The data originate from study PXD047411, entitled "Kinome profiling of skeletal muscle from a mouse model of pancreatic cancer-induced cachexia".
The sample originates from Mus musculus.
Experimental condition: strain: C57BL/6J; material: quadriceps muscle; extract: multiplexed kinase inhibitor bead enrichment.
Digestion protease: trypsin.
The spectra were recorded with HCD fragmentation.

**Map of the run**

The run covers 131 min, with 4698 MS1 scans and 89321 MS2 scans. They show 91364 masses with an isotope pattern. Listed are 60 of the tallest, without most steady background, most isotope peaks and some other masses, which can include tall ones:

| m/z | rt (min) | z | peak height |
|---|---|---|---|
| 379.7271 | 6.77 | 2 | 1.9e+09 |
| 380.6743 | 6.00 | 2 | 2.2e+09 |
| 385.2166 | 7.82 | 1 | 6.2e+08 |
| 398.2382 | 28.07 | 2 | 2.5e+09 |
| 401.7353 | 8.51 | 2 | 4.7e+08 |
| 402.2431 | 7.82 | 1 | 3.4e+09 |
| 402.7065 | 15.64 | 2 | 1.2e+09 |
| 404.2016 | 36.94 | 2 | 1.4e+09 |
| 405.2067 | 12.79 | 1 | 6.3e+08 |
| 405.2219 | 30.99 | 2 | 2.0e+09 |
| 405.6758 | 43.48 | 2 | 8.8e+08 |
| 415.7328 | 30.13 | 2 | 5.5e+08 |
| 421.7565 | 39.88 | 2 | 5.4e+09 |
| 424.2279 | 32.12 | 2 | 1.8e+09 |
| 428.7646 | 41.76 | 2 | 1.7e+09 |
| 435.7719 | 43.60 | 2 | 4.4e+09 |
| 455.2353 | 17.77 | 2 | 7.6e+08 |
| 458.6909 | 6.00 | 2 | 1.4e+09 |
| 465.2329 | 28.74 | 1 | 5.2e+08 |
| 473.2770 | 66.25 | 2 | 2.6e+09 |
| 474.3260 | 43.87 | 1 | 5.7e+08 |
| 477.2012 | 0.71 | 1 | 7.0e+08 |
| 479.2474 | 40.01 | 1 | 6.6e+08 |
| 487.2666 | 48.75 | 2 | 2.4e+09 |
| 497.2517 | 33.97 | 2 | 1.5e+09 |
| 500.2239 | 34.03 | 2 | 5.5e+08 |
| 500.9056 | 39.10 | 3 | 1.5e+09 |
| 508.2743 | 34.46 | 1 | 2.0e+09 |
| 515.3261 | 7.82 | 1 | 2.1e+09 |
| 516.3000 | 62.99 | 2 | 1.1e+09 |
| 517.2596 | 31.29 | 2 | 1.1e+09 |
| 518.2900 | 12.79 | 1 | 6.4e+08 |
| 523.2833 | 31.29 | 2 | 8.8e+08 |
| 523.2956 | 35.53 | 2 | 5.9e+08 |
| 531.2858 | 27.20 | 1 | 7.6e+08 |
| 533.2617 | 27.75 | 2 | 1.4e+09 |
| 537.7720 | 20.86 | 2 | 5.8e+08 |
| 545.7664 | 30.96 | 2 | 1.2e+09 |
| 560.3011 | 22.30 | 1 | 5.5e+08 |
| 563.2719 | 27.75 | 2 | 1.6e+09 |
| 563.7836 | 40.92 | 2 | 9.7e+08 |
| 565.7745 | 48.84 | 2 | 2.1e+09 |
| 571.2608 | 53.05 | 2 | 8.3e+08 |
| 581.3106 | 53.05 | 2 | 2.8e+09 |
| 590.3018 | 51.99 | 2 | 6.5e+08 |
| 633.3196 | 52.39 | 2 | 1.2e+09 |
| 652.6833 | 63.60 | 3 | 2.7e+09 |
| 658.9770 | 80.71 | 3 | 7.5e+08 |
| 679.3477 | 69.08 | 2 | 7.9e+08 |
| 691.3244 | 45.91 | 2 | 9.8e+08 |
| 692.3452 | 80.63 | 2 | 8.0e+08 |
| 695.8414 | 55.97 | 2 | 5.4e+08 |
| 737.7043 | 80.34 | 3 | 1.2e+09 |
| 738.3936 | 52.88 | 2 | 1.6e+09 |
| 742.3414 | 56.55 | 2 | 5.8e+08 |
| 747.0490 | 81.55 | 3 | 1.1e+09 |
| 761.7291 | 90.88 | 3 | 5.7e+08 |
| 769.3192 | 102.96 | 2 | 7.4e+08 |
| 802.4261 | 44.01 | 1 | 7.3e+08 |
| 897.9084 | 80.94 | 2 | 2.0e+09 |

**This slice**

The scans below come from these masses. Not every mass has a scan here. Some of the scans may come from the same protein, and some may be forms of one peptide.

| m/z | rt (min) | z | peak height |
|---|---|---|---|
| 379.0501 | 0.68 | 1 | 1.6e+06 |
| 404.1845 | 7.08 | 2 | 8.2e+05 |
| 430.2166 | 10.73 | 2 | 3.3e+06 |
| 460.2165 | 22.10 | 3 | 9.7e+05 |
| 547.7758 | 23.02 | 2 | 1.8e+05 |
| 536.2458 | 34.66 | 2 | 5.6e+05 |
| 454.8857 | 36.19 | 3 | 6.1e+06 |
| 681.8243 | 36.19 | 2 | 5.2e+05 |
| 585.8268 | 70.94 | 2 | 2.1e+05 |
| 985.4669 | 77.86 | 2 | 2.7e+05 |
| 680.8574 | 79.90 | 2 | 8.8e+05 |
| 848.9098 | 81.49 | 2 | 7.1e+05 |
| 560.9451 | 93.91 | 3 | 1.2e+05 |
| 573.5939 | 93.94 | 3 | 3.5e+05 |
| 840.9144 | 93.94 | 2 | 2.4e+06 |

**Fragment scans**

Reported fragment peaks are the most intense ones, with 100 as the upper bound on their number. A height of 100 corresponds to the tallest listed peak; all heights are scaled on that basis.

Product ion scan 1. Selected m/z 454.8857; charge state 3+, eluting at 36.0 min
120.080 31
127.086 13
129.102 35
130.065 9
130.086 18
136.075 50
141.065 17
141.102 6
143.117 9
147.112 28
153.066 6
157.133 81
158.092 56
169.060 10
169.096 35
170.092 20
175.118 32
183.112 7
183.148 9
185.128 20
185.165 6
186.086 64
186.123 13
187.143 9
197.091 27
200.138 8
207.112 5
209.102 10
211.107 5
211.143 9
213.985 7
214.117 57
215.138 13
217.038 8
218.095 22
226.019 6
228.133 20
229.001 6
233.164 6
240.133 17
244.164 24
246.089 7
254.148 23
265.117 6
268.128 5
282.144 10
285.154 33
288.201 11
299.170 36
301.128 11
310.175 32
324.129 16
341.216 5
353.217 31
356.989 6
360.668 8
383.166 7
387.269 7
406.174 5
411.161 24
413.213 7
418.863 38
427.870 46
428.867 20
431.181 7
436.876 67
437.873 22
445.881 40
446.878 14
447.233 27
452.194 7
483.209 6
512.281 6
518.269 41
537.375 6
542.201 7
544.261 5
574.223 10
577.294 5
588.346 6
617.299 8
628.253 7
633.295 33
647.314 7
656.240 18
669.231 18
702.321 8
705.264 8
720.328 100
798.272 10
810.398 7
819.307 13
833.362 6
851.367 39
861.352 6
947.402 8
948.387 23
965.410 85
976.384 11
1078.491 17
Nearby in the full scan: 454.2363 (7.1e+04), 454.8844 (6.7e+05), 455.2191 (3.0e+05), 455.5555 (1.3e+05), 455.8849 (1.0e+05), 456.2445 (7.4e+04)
Ion assignments: 720.328 (y6), 965.410 (y8), 214.117 (b2), 136.075 (Y immonium), 518.269 (y4), 851.367 (y7), 299.170 (internal NAI), 129.102 (y1-H2O), 285.154 (b3), 633.295 (y5), 310.175 (y2), 147.112 (y1), 447.233 (y3), 197.091 (b2-NH3), 411.161 (internal SDAH), 948.387 (y8-NH3), 130.086 (y1-NH3), 1078.491 (y9), 324.129 (internal DAH), 186.123 (a2), 947.402 (y8-H2O), 360.668 (y6 2+), 702.321 (y6-H2O), 413.213 (internal NAIN), 833.362 (y7-H2O), 512.281 (b5), 483.209 (y8 2+), 268.128 (b3-NH3)
Top candidate: VNAINMSDAHYK (confident)
From: Nebulin (Neb, A0A571BF46)

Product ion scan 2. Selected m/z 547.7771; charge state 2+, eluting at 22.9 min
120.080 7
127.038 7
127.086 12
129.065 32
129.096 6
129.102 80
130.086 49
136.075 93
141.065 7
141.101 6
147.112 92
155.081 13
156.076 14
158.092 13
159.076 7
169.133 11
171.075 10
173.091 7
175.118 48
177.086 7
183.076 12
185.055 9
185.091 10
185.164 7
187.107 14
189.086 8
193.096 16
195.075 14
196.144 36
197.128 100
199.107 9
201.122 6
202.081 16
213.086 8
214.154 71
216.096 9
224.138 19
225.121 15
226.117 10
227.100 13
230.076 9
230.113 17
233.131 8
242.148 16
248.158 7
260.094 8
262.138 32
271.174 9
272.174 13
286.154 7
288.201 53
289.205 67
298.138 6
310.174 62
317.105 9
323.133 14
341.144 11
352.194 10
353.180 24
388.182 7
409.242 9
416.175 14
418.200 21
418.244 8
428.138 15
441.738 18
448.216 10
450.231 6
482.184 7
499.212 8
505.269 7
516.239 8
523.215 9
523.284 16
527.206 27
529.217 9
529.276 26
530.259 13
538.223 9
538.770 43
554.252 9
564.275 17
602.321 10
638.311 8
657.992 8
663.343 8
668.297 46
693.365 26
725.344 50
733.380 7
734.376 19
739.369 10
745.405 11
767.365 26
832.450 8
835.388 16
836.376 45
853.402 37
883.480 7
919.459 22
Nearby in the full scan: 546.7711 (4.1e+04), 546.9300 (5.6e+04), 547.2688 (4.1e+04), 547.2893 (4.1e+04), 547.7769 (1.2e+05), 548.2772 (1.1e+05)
Ion assignments: 136.075 (Y immonium), 147.112 (y1), 129.102 (y1-H2O), 214.154 (a2), 310.174 (y2), 725.344 (y6), 130.086 (y1-NH3), 668.297 (b6-H2O), 836.376 (y7-NH3), 538.770 (p-H2O 2+), 853.402 (y7), 767.365 (b7-H2O), 353.180 (b3-NH3), 418.200 (y7-H2O 2+), 224.138 (b2-H2O), 835.388 (y7-H2O), 242.148 (b2), 523.284 (y4), 225.121 (b2-NH3), 416.175 (internal SDNV), 352.194 (b3-H2O), 554.252 (b5-H2O), 317.105 (internal SDN), 409.242 (y3), 638.311 (y5)
Top candidate: QIQSDNVYK (confident)
From: Nebulin (Neb, A0A571BF46)

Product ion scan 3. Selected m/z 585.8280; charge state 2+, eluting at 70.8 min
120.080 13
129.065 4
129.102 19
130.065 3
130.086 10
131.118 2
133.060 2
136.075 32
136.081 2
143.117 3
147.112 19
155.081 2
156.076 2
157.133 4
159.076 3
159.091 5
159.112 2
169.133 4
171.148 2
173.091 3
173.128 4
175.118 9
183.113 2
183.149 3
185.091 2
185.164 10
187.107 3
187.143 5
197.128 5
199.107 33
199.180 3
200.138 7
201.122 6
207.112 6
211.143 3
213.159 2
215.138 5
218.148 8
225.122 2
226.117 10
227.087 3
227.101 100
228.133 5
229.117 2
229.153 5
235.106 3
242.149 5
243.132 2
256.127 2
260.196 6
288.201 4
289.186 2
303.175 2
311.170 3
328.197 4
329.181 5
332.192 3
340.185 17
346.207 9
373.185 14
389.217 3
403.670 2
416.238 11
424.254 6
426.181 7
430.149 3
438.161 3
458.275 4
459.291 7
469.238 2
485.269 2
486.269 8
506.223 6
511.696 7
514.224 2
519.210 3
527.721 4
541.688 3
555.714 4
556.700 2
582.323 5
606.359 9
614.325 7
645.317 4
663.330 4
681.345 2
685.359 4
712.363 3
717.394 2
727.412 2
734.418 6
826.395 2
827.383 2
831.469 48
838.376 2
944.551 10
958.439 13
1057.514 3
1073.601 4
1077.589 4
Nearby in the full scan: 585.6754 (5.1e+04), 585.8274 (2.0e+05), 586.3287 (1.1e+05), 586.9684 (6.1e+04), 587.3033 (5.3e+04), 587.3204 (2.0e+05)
Ion assignments: 227.101 (b2), 831.469 (y7), 199.107 (a2), 129.102 (y1-H2O), 147.112 (y1), 340.185 (b3), 373.185 (internal PQF), 120.080 (F immonium), 416.238 (y7 2+), 944.551 (y8), 226.117 (internal PQ), 130.086 (y1-NH3), 606.359 (y5), 346.207 (y3), 218.148 (y2), 486.269 (internal LPQF), 459.291 (y4), 614.325 (internal PQFIQ), 200.138 (y2-H2O), 201.122 (y2-NH3), 734.418 (y6), 242.149 (internal IQ), 215.138 (internal EL-CO), 329.181 (y3-NH3), 685.359 (internal PQFIQA), 1073.601 (y9), 328.197 (y3-H2O), 183.149 (internal LP-CO), 712.363 (b6), 211.143 (internal LP), 389.217 (internal QFI), 717.394 (y6-NH3), 243.132 (internal EL), 225.122 (internal EL-H2O)
Top candidate: PELPQFIQAK (confident)
From: Nebulin (Neb, A0A571BF46)

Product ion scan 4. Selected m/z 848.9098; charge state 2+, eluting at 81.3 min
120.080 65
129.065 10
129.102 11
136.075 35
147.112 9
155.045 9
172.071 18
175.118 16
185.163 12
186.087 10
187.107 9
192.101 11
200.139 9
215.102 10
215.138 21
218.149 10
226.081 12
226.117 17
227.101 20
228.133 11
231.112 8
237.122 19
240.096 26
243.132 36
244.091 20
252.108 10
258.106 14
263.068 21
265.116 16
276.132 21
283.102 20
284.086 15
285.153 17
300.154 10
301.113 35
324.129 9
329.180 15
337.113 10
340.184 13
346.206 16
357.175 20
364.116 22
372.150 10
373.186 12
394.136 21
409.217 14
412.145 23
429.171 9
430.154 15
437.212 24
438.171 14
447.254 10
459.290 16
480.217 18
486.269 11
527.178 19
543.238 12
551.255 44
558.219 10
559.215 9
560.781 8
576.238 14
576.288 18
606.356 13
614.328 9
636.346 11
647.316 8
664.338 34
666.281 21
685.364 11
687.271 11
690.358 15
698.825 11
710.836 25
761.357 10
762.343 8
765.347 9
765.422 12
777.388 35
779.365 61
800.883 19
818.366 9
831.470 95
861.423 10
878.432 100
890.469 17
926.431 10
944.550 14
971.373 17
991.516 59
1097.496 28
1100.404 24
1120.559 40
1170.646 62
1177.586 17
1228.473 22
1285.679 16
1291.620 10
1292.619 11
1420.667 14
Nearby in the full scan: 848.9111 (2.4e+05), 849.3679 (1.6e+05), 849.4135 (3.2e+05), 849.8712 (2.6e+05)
Relative to scan 3, the neutral mass is about 526.16 Da heavier. Shared peaks include that scan's y1, y2, y3, y4, y5, y7 and y8.
Ion assignments: 831.470 (y7), 120.080 (F immonium), 1170.646 (y10), 136.075 (Y immonium), 364.116 (internal TM(ox)D), 237.122 (a2), 527.178 (b4), 265.116 (b2), 459.290 (y4), 346.206 (y3), 1285.679 (y11), 329.180 (y3-NH3), 944.550 (y8), 340.184 (internal PEL), 606.356 (y5), 373.186 (internal PQF), 129.102 (y1-H2O), 486.269 (internal LPQF), 685.364 (internal PQFIQA), 218.149 (y2), 200.139 (y2-H2O), 147.112 (y1), 614.328 (internal PQFIQ)
Top candidate: YTM(ox)DPELPQFIQAK (confident)
From: Nebulin (Neb, A0A571BF46)

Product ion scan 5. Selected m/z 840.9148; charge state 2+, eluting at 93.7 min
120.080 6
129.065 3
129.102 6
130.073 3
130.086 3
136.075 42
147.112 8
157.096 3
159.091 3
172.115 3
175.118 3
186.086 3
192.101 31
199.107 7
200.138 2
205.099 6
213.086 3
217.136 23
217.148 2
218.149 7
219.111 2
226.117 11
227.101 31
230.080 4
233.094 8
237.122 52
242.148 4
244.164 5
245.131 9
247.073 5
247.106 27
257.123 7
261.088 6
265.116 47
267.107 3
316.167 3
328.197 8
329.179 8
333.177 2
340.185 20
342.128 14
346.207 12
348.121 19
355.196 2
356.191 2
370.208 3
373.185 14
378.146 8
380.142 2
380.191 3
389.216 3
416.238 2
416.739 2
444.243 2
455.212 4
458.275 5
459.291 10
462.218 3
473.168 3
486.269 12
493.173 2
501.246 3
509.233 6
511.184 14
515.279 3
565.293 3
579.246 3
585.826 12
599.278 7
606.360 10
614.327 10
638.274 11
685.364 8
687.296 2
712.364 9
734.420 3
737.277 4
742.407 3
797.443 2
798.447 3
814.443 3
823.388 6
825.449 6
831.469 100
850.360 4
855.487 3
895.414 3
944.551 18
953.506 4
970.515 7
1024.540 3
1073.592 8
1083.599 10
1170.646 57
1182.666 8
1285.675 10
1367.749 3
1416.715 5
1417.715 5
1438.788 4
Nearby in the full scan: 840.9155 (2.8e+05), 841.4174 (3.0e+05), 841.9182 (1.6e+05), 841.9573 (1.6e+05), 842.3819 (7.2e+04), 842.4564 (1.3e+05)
Against scan 4, the neutral mass is about 15.99 Da lighter. The peaks in common include that scan's y2, y3, y4, y5, y7, y8, y10 and y11. Shifted by that mass: scan 4's b4 to 511.184.
Ion assignments: 831.469 (y7), 1170.646 (y10), 237.122 (a2), 265.116 (b2), 136.075 (Y immonium), 227.101 (internal PE), 247.106 (b2-H2O), 340.185 (internal PEL), 348.121 (internal TMD), 944.551 (y8), 511.184 (b4), 373.185 (internal PQF), 342.128 (internal DPE), 346.207 (y3), 585.826 (y10 2+), 486.269 (internal LPQF), 226.117 (internal PQ), 459.291 (y4), 606.360 (y5), 1285.675 (y11), 614.327 (internal PQFIQ), 712.364 (internal PELPQF), 147.112 (y1), 685.364 (internal PQFIQA), 328.197 (y3-H2O), 1073.592 (y9), 233.094 (internal TM), 378.146 (b3-H2O), 329.179 (y3-NH3), 218.149 (y2), 199.107 (internal PE-CO), 120.080 (F immonium), 129.102 (y1-H2O), 205.099 (internal TM-CO), 1417.715 (y12 13C), 247.073 (internal MD), 1416.715 (y12), 850.360 (b7), 242.148 (internal IQ), 737.277 (b6), 455.212 (internal DPEL), 473.168 (internal MDPE), 814.443 (y7-NH3), 130.086 (y1-NH3), 734.420 (y6), 213.086 (internal DP), 389.216 (internal QFI), 565.293 (internal PELPQ), 493.173 (b4-H2O), 416.739 (y7 2+ 13C), 200.138 (y2-H2O), 416.238 (y7 2+)
Top candidate: YTMDPELPQFIQAK (confident)
From: Nebulin (Neb, A0A571BF46)

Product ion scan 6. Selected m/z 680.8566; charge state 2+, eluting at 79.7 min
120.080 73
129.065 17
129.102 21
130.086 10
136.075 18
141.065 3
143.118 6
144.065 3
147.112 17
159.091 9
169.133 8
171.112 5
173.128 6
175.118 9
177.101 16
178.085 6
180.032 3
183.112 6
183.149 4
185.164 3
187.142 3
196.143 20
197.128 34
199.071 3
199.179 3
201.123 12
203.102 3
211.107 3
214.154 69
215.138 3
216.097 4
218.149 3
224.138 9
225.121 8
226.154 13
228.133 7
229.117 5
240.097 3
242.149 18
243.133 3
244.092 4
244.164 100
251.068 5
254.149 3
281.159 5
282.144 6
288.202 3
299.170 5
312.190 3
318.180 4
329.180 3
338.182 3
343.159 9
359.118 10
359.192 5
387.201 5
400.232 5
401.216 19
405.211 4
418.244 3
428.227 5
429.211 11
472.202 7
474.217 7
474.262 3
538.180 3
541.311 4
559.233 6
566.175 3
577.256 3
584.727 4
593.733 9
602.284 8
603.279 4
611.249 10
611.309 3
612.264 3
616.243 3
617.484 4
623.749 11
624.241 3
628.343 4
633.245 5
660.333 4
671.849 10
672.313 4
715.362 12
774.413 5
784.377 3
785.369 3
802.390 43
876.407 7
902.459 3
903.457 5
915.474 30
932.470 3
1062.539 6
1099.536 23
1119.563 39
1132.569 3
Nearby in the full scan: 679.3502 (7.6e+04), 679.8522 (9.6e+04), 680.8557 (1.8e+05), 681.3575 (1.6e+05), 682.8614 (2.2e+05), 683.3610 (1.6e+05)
Ion assignments: 244.164 (y2), 120.080 (F immonium), 214.154 (a2), 802.390 (y7), 1119.563 (y10), 915.474 (y8), 1099.536 (b10-H2O), 129.102 (y1-H2O), 242.149 (b2), 147.112 (y1), 226.154 (y2-H2O), 715.362 (y6), 201.123 (internal LS), 429.211 (b4-NH3), 130.086 (y1-NH3), 671.849 (p-H2O 2+), 359.118 (internal QDD), 224.138 (b2-H2O), 225.121 (b2-NH3), 472.202 (internal LQDD), 474.217 (y4), 1062.539 (y9), 282.144 (b3-NH3), 183.112 (internal LS-H2O), 173.128 (internal LS-CO), 143.118 (internal IG-CO), 428.227 (b4-H2O), 299.170 (b3), 171.112 (internal IG), 281.159 (b3-H2O), 359.192 (y3), 318.180 (internal IGF), 244.092 (internal QD), 216.097 (internal QD-CO), 541.311 (b5-H2O), 405.211 (internal GFLS), 628.343 (b6-H2O), 784.377 (y7-H2O), 785.369 (y7-NH3), 329.180 (internal SLQ)
Top candidate: QIGFLSLQDDPK (confident)
From: Nebulin (Neb, A0A571BF46)

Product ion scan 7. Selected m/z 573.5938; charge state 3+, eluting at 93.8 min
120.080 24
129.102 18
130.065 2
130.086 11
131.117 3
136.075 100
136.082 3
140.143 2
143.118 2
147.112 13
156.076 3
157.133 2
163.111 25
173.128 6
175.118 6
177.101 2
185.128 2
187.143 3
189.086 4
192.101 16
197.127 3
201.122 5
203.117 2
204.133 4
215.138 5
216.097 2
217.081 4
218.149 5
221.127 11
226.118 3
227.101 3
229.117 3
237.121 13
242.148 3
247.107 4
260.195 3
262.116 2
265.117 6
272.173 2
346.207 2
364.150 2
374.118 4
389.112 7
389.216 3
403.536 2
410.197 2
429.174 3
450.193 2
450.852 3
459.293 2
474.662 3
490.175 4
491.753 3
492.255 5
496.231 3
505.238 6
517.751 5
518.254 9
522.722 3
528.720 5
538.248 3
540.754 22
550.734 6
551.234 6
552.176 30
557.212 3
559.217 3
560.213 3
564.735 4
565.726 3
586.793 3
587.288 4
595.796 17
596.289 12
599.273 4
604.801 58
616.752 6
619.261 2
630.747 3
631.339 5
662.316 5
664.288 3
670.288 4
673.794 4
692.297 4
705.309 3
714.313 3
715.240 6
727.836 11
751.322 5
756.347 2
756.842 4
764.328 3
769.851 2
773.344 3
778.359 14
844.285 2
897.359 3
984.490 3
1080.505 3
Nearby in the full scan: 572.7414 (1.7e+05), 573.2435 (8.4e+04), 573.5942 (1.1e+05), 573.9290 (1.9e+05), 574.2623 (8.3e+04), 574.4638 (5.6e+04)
Against scan 5, the neutral mass is about 37.94 Da heavier. Shared peaks include scan 5's b2, y1, y2, y3 and y4. Moved by the same mass, divided by the ion's charge: scan 5's y10 2+ to 604.801.
Ion assignments: 136.075 (Y immonium), 604.801 (y10 2+), 120.080 (F immonium), 129.102 (y1-H2O), 595.796 (y10-H2O 2+), 778.359 (y13 2+), 237.121 (a2), 147.112 (y1), 596.289 (y10-NH3 2+), 130.086 (y1-NH3), 727.836 (y12 2+), 265.117 (b2), 662.316 (y11 2+), 201.122 (y2-NH3), 218.149 (y2), 247.107 (b2-H2O), 226.118 (internal PQ), 242.148 (internal IQ), 389.216 (internal QFI), 459.293 (y4), 346.207 (y3), 769.851 (y13-NH3 2+)
Top candidate: YTMDPELPQFIQAK plus a calcium ion in place of two protons (+37.947 Da), site not determined (probable)
From: Nebulin (Neb, A0A571BF46)

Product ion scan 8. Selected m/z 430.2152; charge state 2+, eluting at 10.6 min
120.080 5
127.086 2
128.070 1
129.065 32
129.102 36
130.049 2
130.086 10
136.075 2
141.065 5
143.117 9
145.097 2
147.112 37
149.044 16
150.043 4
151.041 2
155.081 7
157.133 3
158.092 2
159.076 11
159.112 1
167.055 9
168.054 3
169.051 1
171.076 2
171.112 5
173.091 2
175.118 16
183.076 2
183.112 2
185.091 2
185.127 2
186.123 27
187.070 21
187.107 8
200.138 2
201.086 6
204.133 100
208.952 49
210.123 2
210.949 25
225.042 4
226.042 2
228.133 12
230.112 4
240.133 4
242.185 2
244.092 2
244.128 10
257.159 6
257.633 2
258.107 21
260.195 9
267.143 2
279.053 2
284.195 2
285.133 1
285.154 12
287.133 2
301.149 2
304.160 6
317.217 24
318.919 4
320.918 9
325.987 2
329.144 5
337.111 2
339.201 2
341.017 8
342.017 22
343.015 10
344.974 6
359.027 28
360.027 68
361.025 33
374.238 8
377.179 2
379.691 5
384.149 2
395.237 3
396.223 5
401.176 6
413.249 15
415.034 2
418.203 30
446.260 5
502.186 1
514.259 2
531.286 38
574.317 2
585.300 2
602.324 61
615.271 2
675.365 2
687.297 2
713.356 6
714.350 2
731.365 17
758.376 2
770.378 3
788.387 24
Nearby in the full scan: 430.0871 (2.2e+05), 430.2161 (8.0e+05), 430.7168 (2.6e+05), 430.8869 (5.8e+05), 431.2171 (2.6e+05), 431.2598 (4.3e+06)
Ion assignments: 602.324 (y5), 531.286 (y4), 129.065 (b2), 418.203 (y3), 788.387 (y7), 258.107 (b3), 731.365 (y6), 175.118 (y1), 401.176 (y3-NH3), 304.160 (y2), 713.356 (y6-H2O), 329.144 (b4), 230.112 (a3), 770.378 (y7-H2O), 514.259 (y4-NH3), 585.300 (y5-NH3), 158.092 (y1-NH3), 287.133 (y2-NH3), 257.633 (y4-NH3 2+), 301.149 (a4)
Top candidate: AGEALNER (confident)
From: Nebulin (Neb, A0A571BF46)

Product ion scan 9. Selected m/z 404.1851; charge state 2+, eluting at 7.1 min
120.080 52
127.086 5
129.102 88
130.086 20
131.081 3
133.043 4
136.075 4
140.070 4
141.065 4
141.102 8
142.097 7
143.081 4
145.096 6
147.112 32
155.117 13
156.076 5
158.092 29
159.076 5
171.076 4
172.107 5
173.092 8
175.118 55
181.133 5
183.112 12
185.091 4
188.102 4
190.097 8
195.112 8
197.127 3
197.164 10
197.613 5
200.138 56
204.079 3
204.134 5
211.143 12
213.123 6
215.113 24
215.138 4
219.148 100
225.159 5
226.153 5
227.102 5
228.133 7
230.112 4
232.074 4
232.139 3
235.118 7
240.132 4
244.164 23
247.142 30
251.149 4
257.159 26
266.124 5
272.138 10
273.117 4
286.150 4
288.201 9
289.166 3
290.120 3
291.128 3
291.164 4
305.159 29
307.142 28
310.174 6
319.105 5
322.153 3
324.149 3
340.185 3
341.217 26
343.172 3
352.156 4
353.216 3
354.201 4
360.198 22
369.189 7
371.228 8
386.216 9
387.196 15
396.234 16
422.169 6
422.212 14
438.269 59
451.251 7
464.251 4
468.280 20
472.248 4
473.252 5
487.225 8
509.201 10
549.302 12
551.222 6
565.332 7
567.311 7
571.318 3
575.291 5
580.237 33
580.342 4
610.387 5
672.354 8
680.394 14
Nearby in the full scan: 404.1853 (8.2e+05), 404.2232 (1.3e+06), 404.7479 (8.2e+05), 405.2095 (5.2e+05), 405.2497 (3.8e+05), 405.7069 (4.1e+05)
Ion assignments: 129.102 (y1-H2O), 200.138 (a2), 580.237 (y5), 147.112 (y1), 307.142 (y2), 130.086 (y1-NH3), 509.201 (y4), 228.133 (b2), 422.169 (y3), 133.043 (C(cam) immonium)
Top candidate: NIASDC(cam)K (likely)
From: Nebulin (Neb, A0A571BF46), if the peptide is right

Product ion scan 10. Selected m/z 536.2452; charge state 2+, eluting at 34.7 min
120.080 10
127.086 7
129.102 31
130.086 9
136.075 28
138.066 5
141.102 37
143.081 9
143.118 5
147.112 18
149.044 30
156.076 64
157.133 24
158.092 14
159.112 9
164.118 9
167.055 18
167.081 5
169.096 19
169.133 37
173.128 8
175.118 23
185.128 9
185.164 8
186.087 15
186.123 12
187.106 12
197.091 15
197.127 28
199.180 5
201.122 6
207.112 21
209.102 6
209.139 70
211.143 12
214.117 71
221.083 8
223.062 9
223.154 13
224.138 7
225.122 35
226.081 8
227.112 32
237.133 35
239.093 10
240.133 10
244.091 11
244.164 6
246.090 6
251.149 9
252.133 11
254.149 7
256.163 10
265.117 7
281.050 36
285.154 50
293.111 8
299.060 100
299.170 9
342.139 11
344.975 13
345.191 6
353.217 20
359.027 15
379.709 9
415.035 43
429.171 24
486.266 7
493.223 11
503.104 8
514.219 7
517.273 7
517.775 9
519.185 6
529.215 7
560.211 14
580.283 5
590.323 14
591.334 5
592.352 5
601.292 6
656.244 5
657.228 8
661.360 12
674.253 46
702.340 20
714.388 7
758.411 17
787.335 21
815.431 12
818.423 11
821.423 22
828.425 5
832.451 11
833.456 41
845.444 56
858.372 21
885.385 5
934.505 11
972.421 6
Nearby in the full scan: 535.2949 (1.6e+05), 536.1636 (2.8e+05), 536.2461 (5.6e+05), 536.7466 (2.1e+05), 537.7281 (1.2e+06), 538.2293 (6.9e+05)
Compared with scan 1, this peptide measures about 291.16 Da lighter. Shared peaks include scan 1's b2 and b3. Moved by the same mass: scan 1's y3 to 156.076 (y1 here), y4 to 227.112 (y2 here), y5 to 342.139 (y3 here), y6 to 429.171 (y4 here), y7 to 560.211 (y5 here).
Ion assignments: 214.117 (b2), 156.076 (y1), 285.154 (b3), 674.253 (y6), 227.112 (y2), 429.171 (y4), 858.372 (y8), 787.335 (y7), 197.091 (b2-NH3), 560.211 (y5), 186.123 (a2), 342.139 (y3), 299.170 (internal NAI), 657.228 (y6-NH3), 972.421 (y9), 209.102 (y2-H2O), 138.066 (y1-H2O), 656.244 (y6-H2O)
Top candidate: VNAINMSDAH (confident)
From: Nebulin (Neb, A0A571BF46)

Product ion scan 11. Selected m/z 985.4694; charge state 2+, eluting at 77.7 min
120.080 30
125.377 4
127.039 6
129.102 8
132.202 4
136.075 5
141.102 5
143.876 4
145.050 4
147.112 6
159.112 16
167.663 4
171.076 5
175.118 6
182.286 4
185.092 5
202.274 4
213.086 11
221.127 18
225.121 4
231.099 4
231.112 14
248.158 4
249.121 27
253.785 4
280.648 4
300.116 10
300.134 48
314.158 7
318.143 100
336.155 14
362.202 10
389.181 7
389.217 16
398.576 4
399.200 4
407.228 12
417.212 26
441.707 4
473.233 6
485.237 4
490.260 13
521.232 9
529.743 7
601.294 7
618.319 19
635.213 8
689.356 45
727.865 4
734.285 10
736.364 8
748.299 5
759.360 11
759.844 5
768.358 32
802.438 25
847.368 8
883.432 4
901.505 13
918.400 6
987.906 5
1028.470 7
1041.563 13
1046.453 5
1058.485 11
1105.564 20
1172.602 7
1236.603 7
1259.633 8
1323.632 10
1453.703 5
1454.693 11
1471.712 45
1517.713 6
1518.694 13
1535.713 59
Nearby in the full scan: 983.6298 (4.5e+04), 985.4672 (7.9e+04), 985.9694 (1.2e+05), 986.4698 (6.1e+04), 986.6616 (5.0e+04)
Ion assignments: 318.143 (b3-H2O), 1535.713 (y14), 1471.712 (y14-CH4SO), 689.356 (y6), 768.358 (y14 2+), 120.080 (F immonium), 249.121 (b2), 417.212 (b4-H2O), 802.438 (y7), 1105.564 (y10), 618.319 (y5), 221.127 (a2), 231.112 (b2-H2O), 336.155 (b3), 490.260 (y4), 1518.694 (y14-NH3), 1041.563 (y10-CH4SO), 901.505 (y8), 213.086 (internal PD), 759.360 (y14-H2O 2+), 362.202 (y3), 1323.632 (y12), 300.116 (internal PDS), 129.102 (y1-H2O), 847.368 (b8-H2O), 736.364 (y14-CH4SO 2+), 635.213 (internal PDSMGM(ox)), 1259.633 (y12-CH4SO), 1172.602 (y11-CH4SO), 601.294 (y5-NH3), 1236.603 (y11), 147.112 (y1), 1517.713 (y14-H2O), 473.233 (y4-NH3), 185.092 (internal PD-CO), 759.844 (y14-NH3 2+), 248.158 (y2)
Top candidate: FTSVPDSMGM(ox)VLAQQNTK (confident)
From: Nebulin (Neb, A0A571BF46)

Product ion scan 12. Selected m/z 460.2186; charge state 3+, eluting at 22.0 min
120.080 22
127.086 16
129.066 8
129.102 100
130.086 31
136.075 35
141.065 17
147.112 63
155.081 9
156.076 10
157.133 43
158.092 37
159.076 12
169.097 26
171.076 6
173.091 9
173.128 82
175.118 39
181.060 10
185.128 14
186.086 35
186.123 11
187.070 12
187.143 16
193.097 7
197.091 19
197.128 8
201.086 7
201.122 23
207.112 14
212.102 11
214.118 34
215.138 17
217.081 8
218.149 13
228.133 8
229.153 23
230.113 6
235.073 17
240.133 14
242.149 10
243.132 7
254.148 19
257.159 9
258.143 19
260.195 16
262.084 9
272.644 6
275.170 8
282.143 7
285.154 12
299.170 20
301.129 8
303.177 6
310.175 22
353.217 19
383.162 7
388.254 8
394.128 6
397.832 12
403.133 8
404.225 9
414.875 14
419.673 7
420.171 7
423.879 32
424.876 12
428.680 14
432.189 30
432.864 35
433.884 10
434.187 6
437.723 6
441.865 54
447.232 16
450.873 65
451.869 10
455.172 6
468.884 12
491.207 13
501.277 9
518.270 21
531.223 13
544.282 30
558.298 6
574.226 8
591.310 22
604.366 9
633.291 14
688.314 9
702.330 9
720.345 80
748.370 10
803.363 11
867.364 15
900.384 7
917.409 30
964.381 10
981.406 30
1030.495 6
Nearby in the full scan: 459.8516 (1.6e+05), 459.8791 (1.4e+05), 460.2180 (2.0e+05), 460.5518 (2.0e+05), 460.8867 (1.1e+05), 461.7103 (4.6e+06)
Compared with scan 1, the neutral mass is about 16.00 Da heavier. Shared peaks include that scan's b2, b3, y1, y2, y3, y4 and y5. Moved by the same mass, divided by the ion's charge: that scan's y7 to 867.364, y8 to 981.406, y8 2+ to 491.207.
Ion assignments: 129.102 (y1-H2O), 147.112 (y1), 136.075 (Y immonium), 214.118 (b2), 130.086 (y1-NH3), 981.406 (y8), 917.409 (y8-CH4SO), 310.175 (y2), 518.270 (y4), 299.170 (internal NAI), 197.091 (b2-NH3), 447.232 (y3), 867.364 (y7), 633.291 (y5), 491.207 (y8 2+), 285.154 (b3), 186.123 (a2), 803.363 (y7-CH4SO), 964.381 (y8-NH3), 257.159 (a3), 1030.495 (y9-CH4SO), 434.187 (y7 2+)
Top candidate: VNAINM(ox)SDAHYK (confident)
From: Nebulin (Neb, A0A571BF46)

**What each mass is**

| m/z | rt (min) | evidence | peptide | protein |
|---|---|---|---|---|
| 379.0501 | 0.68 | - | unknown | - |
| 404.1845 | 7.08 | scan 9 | NIASDC(cam)K (uncertain) | Neb, if the peptide is right |
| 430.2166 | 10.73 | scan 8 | AGEALNER | Neb |
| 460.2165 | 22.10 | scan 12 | VNAINM(ox)SDAHYK | Neb |
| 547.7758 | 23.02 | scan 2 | QIQSDNVYK | Neb |
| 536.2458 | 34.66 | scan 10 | VNAINMSDAH | Neb |
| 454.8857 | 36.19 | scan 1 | VNAINMSDAHYK | Neb |
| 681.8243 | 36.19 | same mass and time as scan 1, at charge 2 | VNAINMSDAHYK | Neb |
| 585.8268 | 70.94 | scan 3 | PELPQFIQAK | Neb |
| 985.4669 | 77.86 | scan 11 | FTSVPDSMGM(ox)VLAQQNTK | Neb |
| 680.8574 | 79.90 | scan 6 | QIGFLSLQDDPK | Neb |
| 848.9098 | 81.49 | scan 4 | YTM(ox)DPELPQFIQAK | Neb |
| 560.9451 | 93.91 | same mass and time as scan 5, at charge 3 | YTMDPELPQFIQAK | Neb |
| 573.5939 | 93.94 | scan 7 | YTMDPELPQFIQAK + a calcium ion in place of two protons (+37.947 Da) (site open) | Neb |
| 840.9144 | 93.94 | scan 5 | YTMDPELPQFIQAK | Neb |

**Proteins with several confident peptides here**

- Scans 1, 2, 3, 4, 5, 6, 7, 8, 10, 11 and 12: 8 peptides of Nebulin (Neb, A0A571BF46). These scans cover residues 1424-1432, 1458-1465, 1476-1493, 1511-1536 and 1582-1593 of its 7488 residues. Scan 9 may belong here too.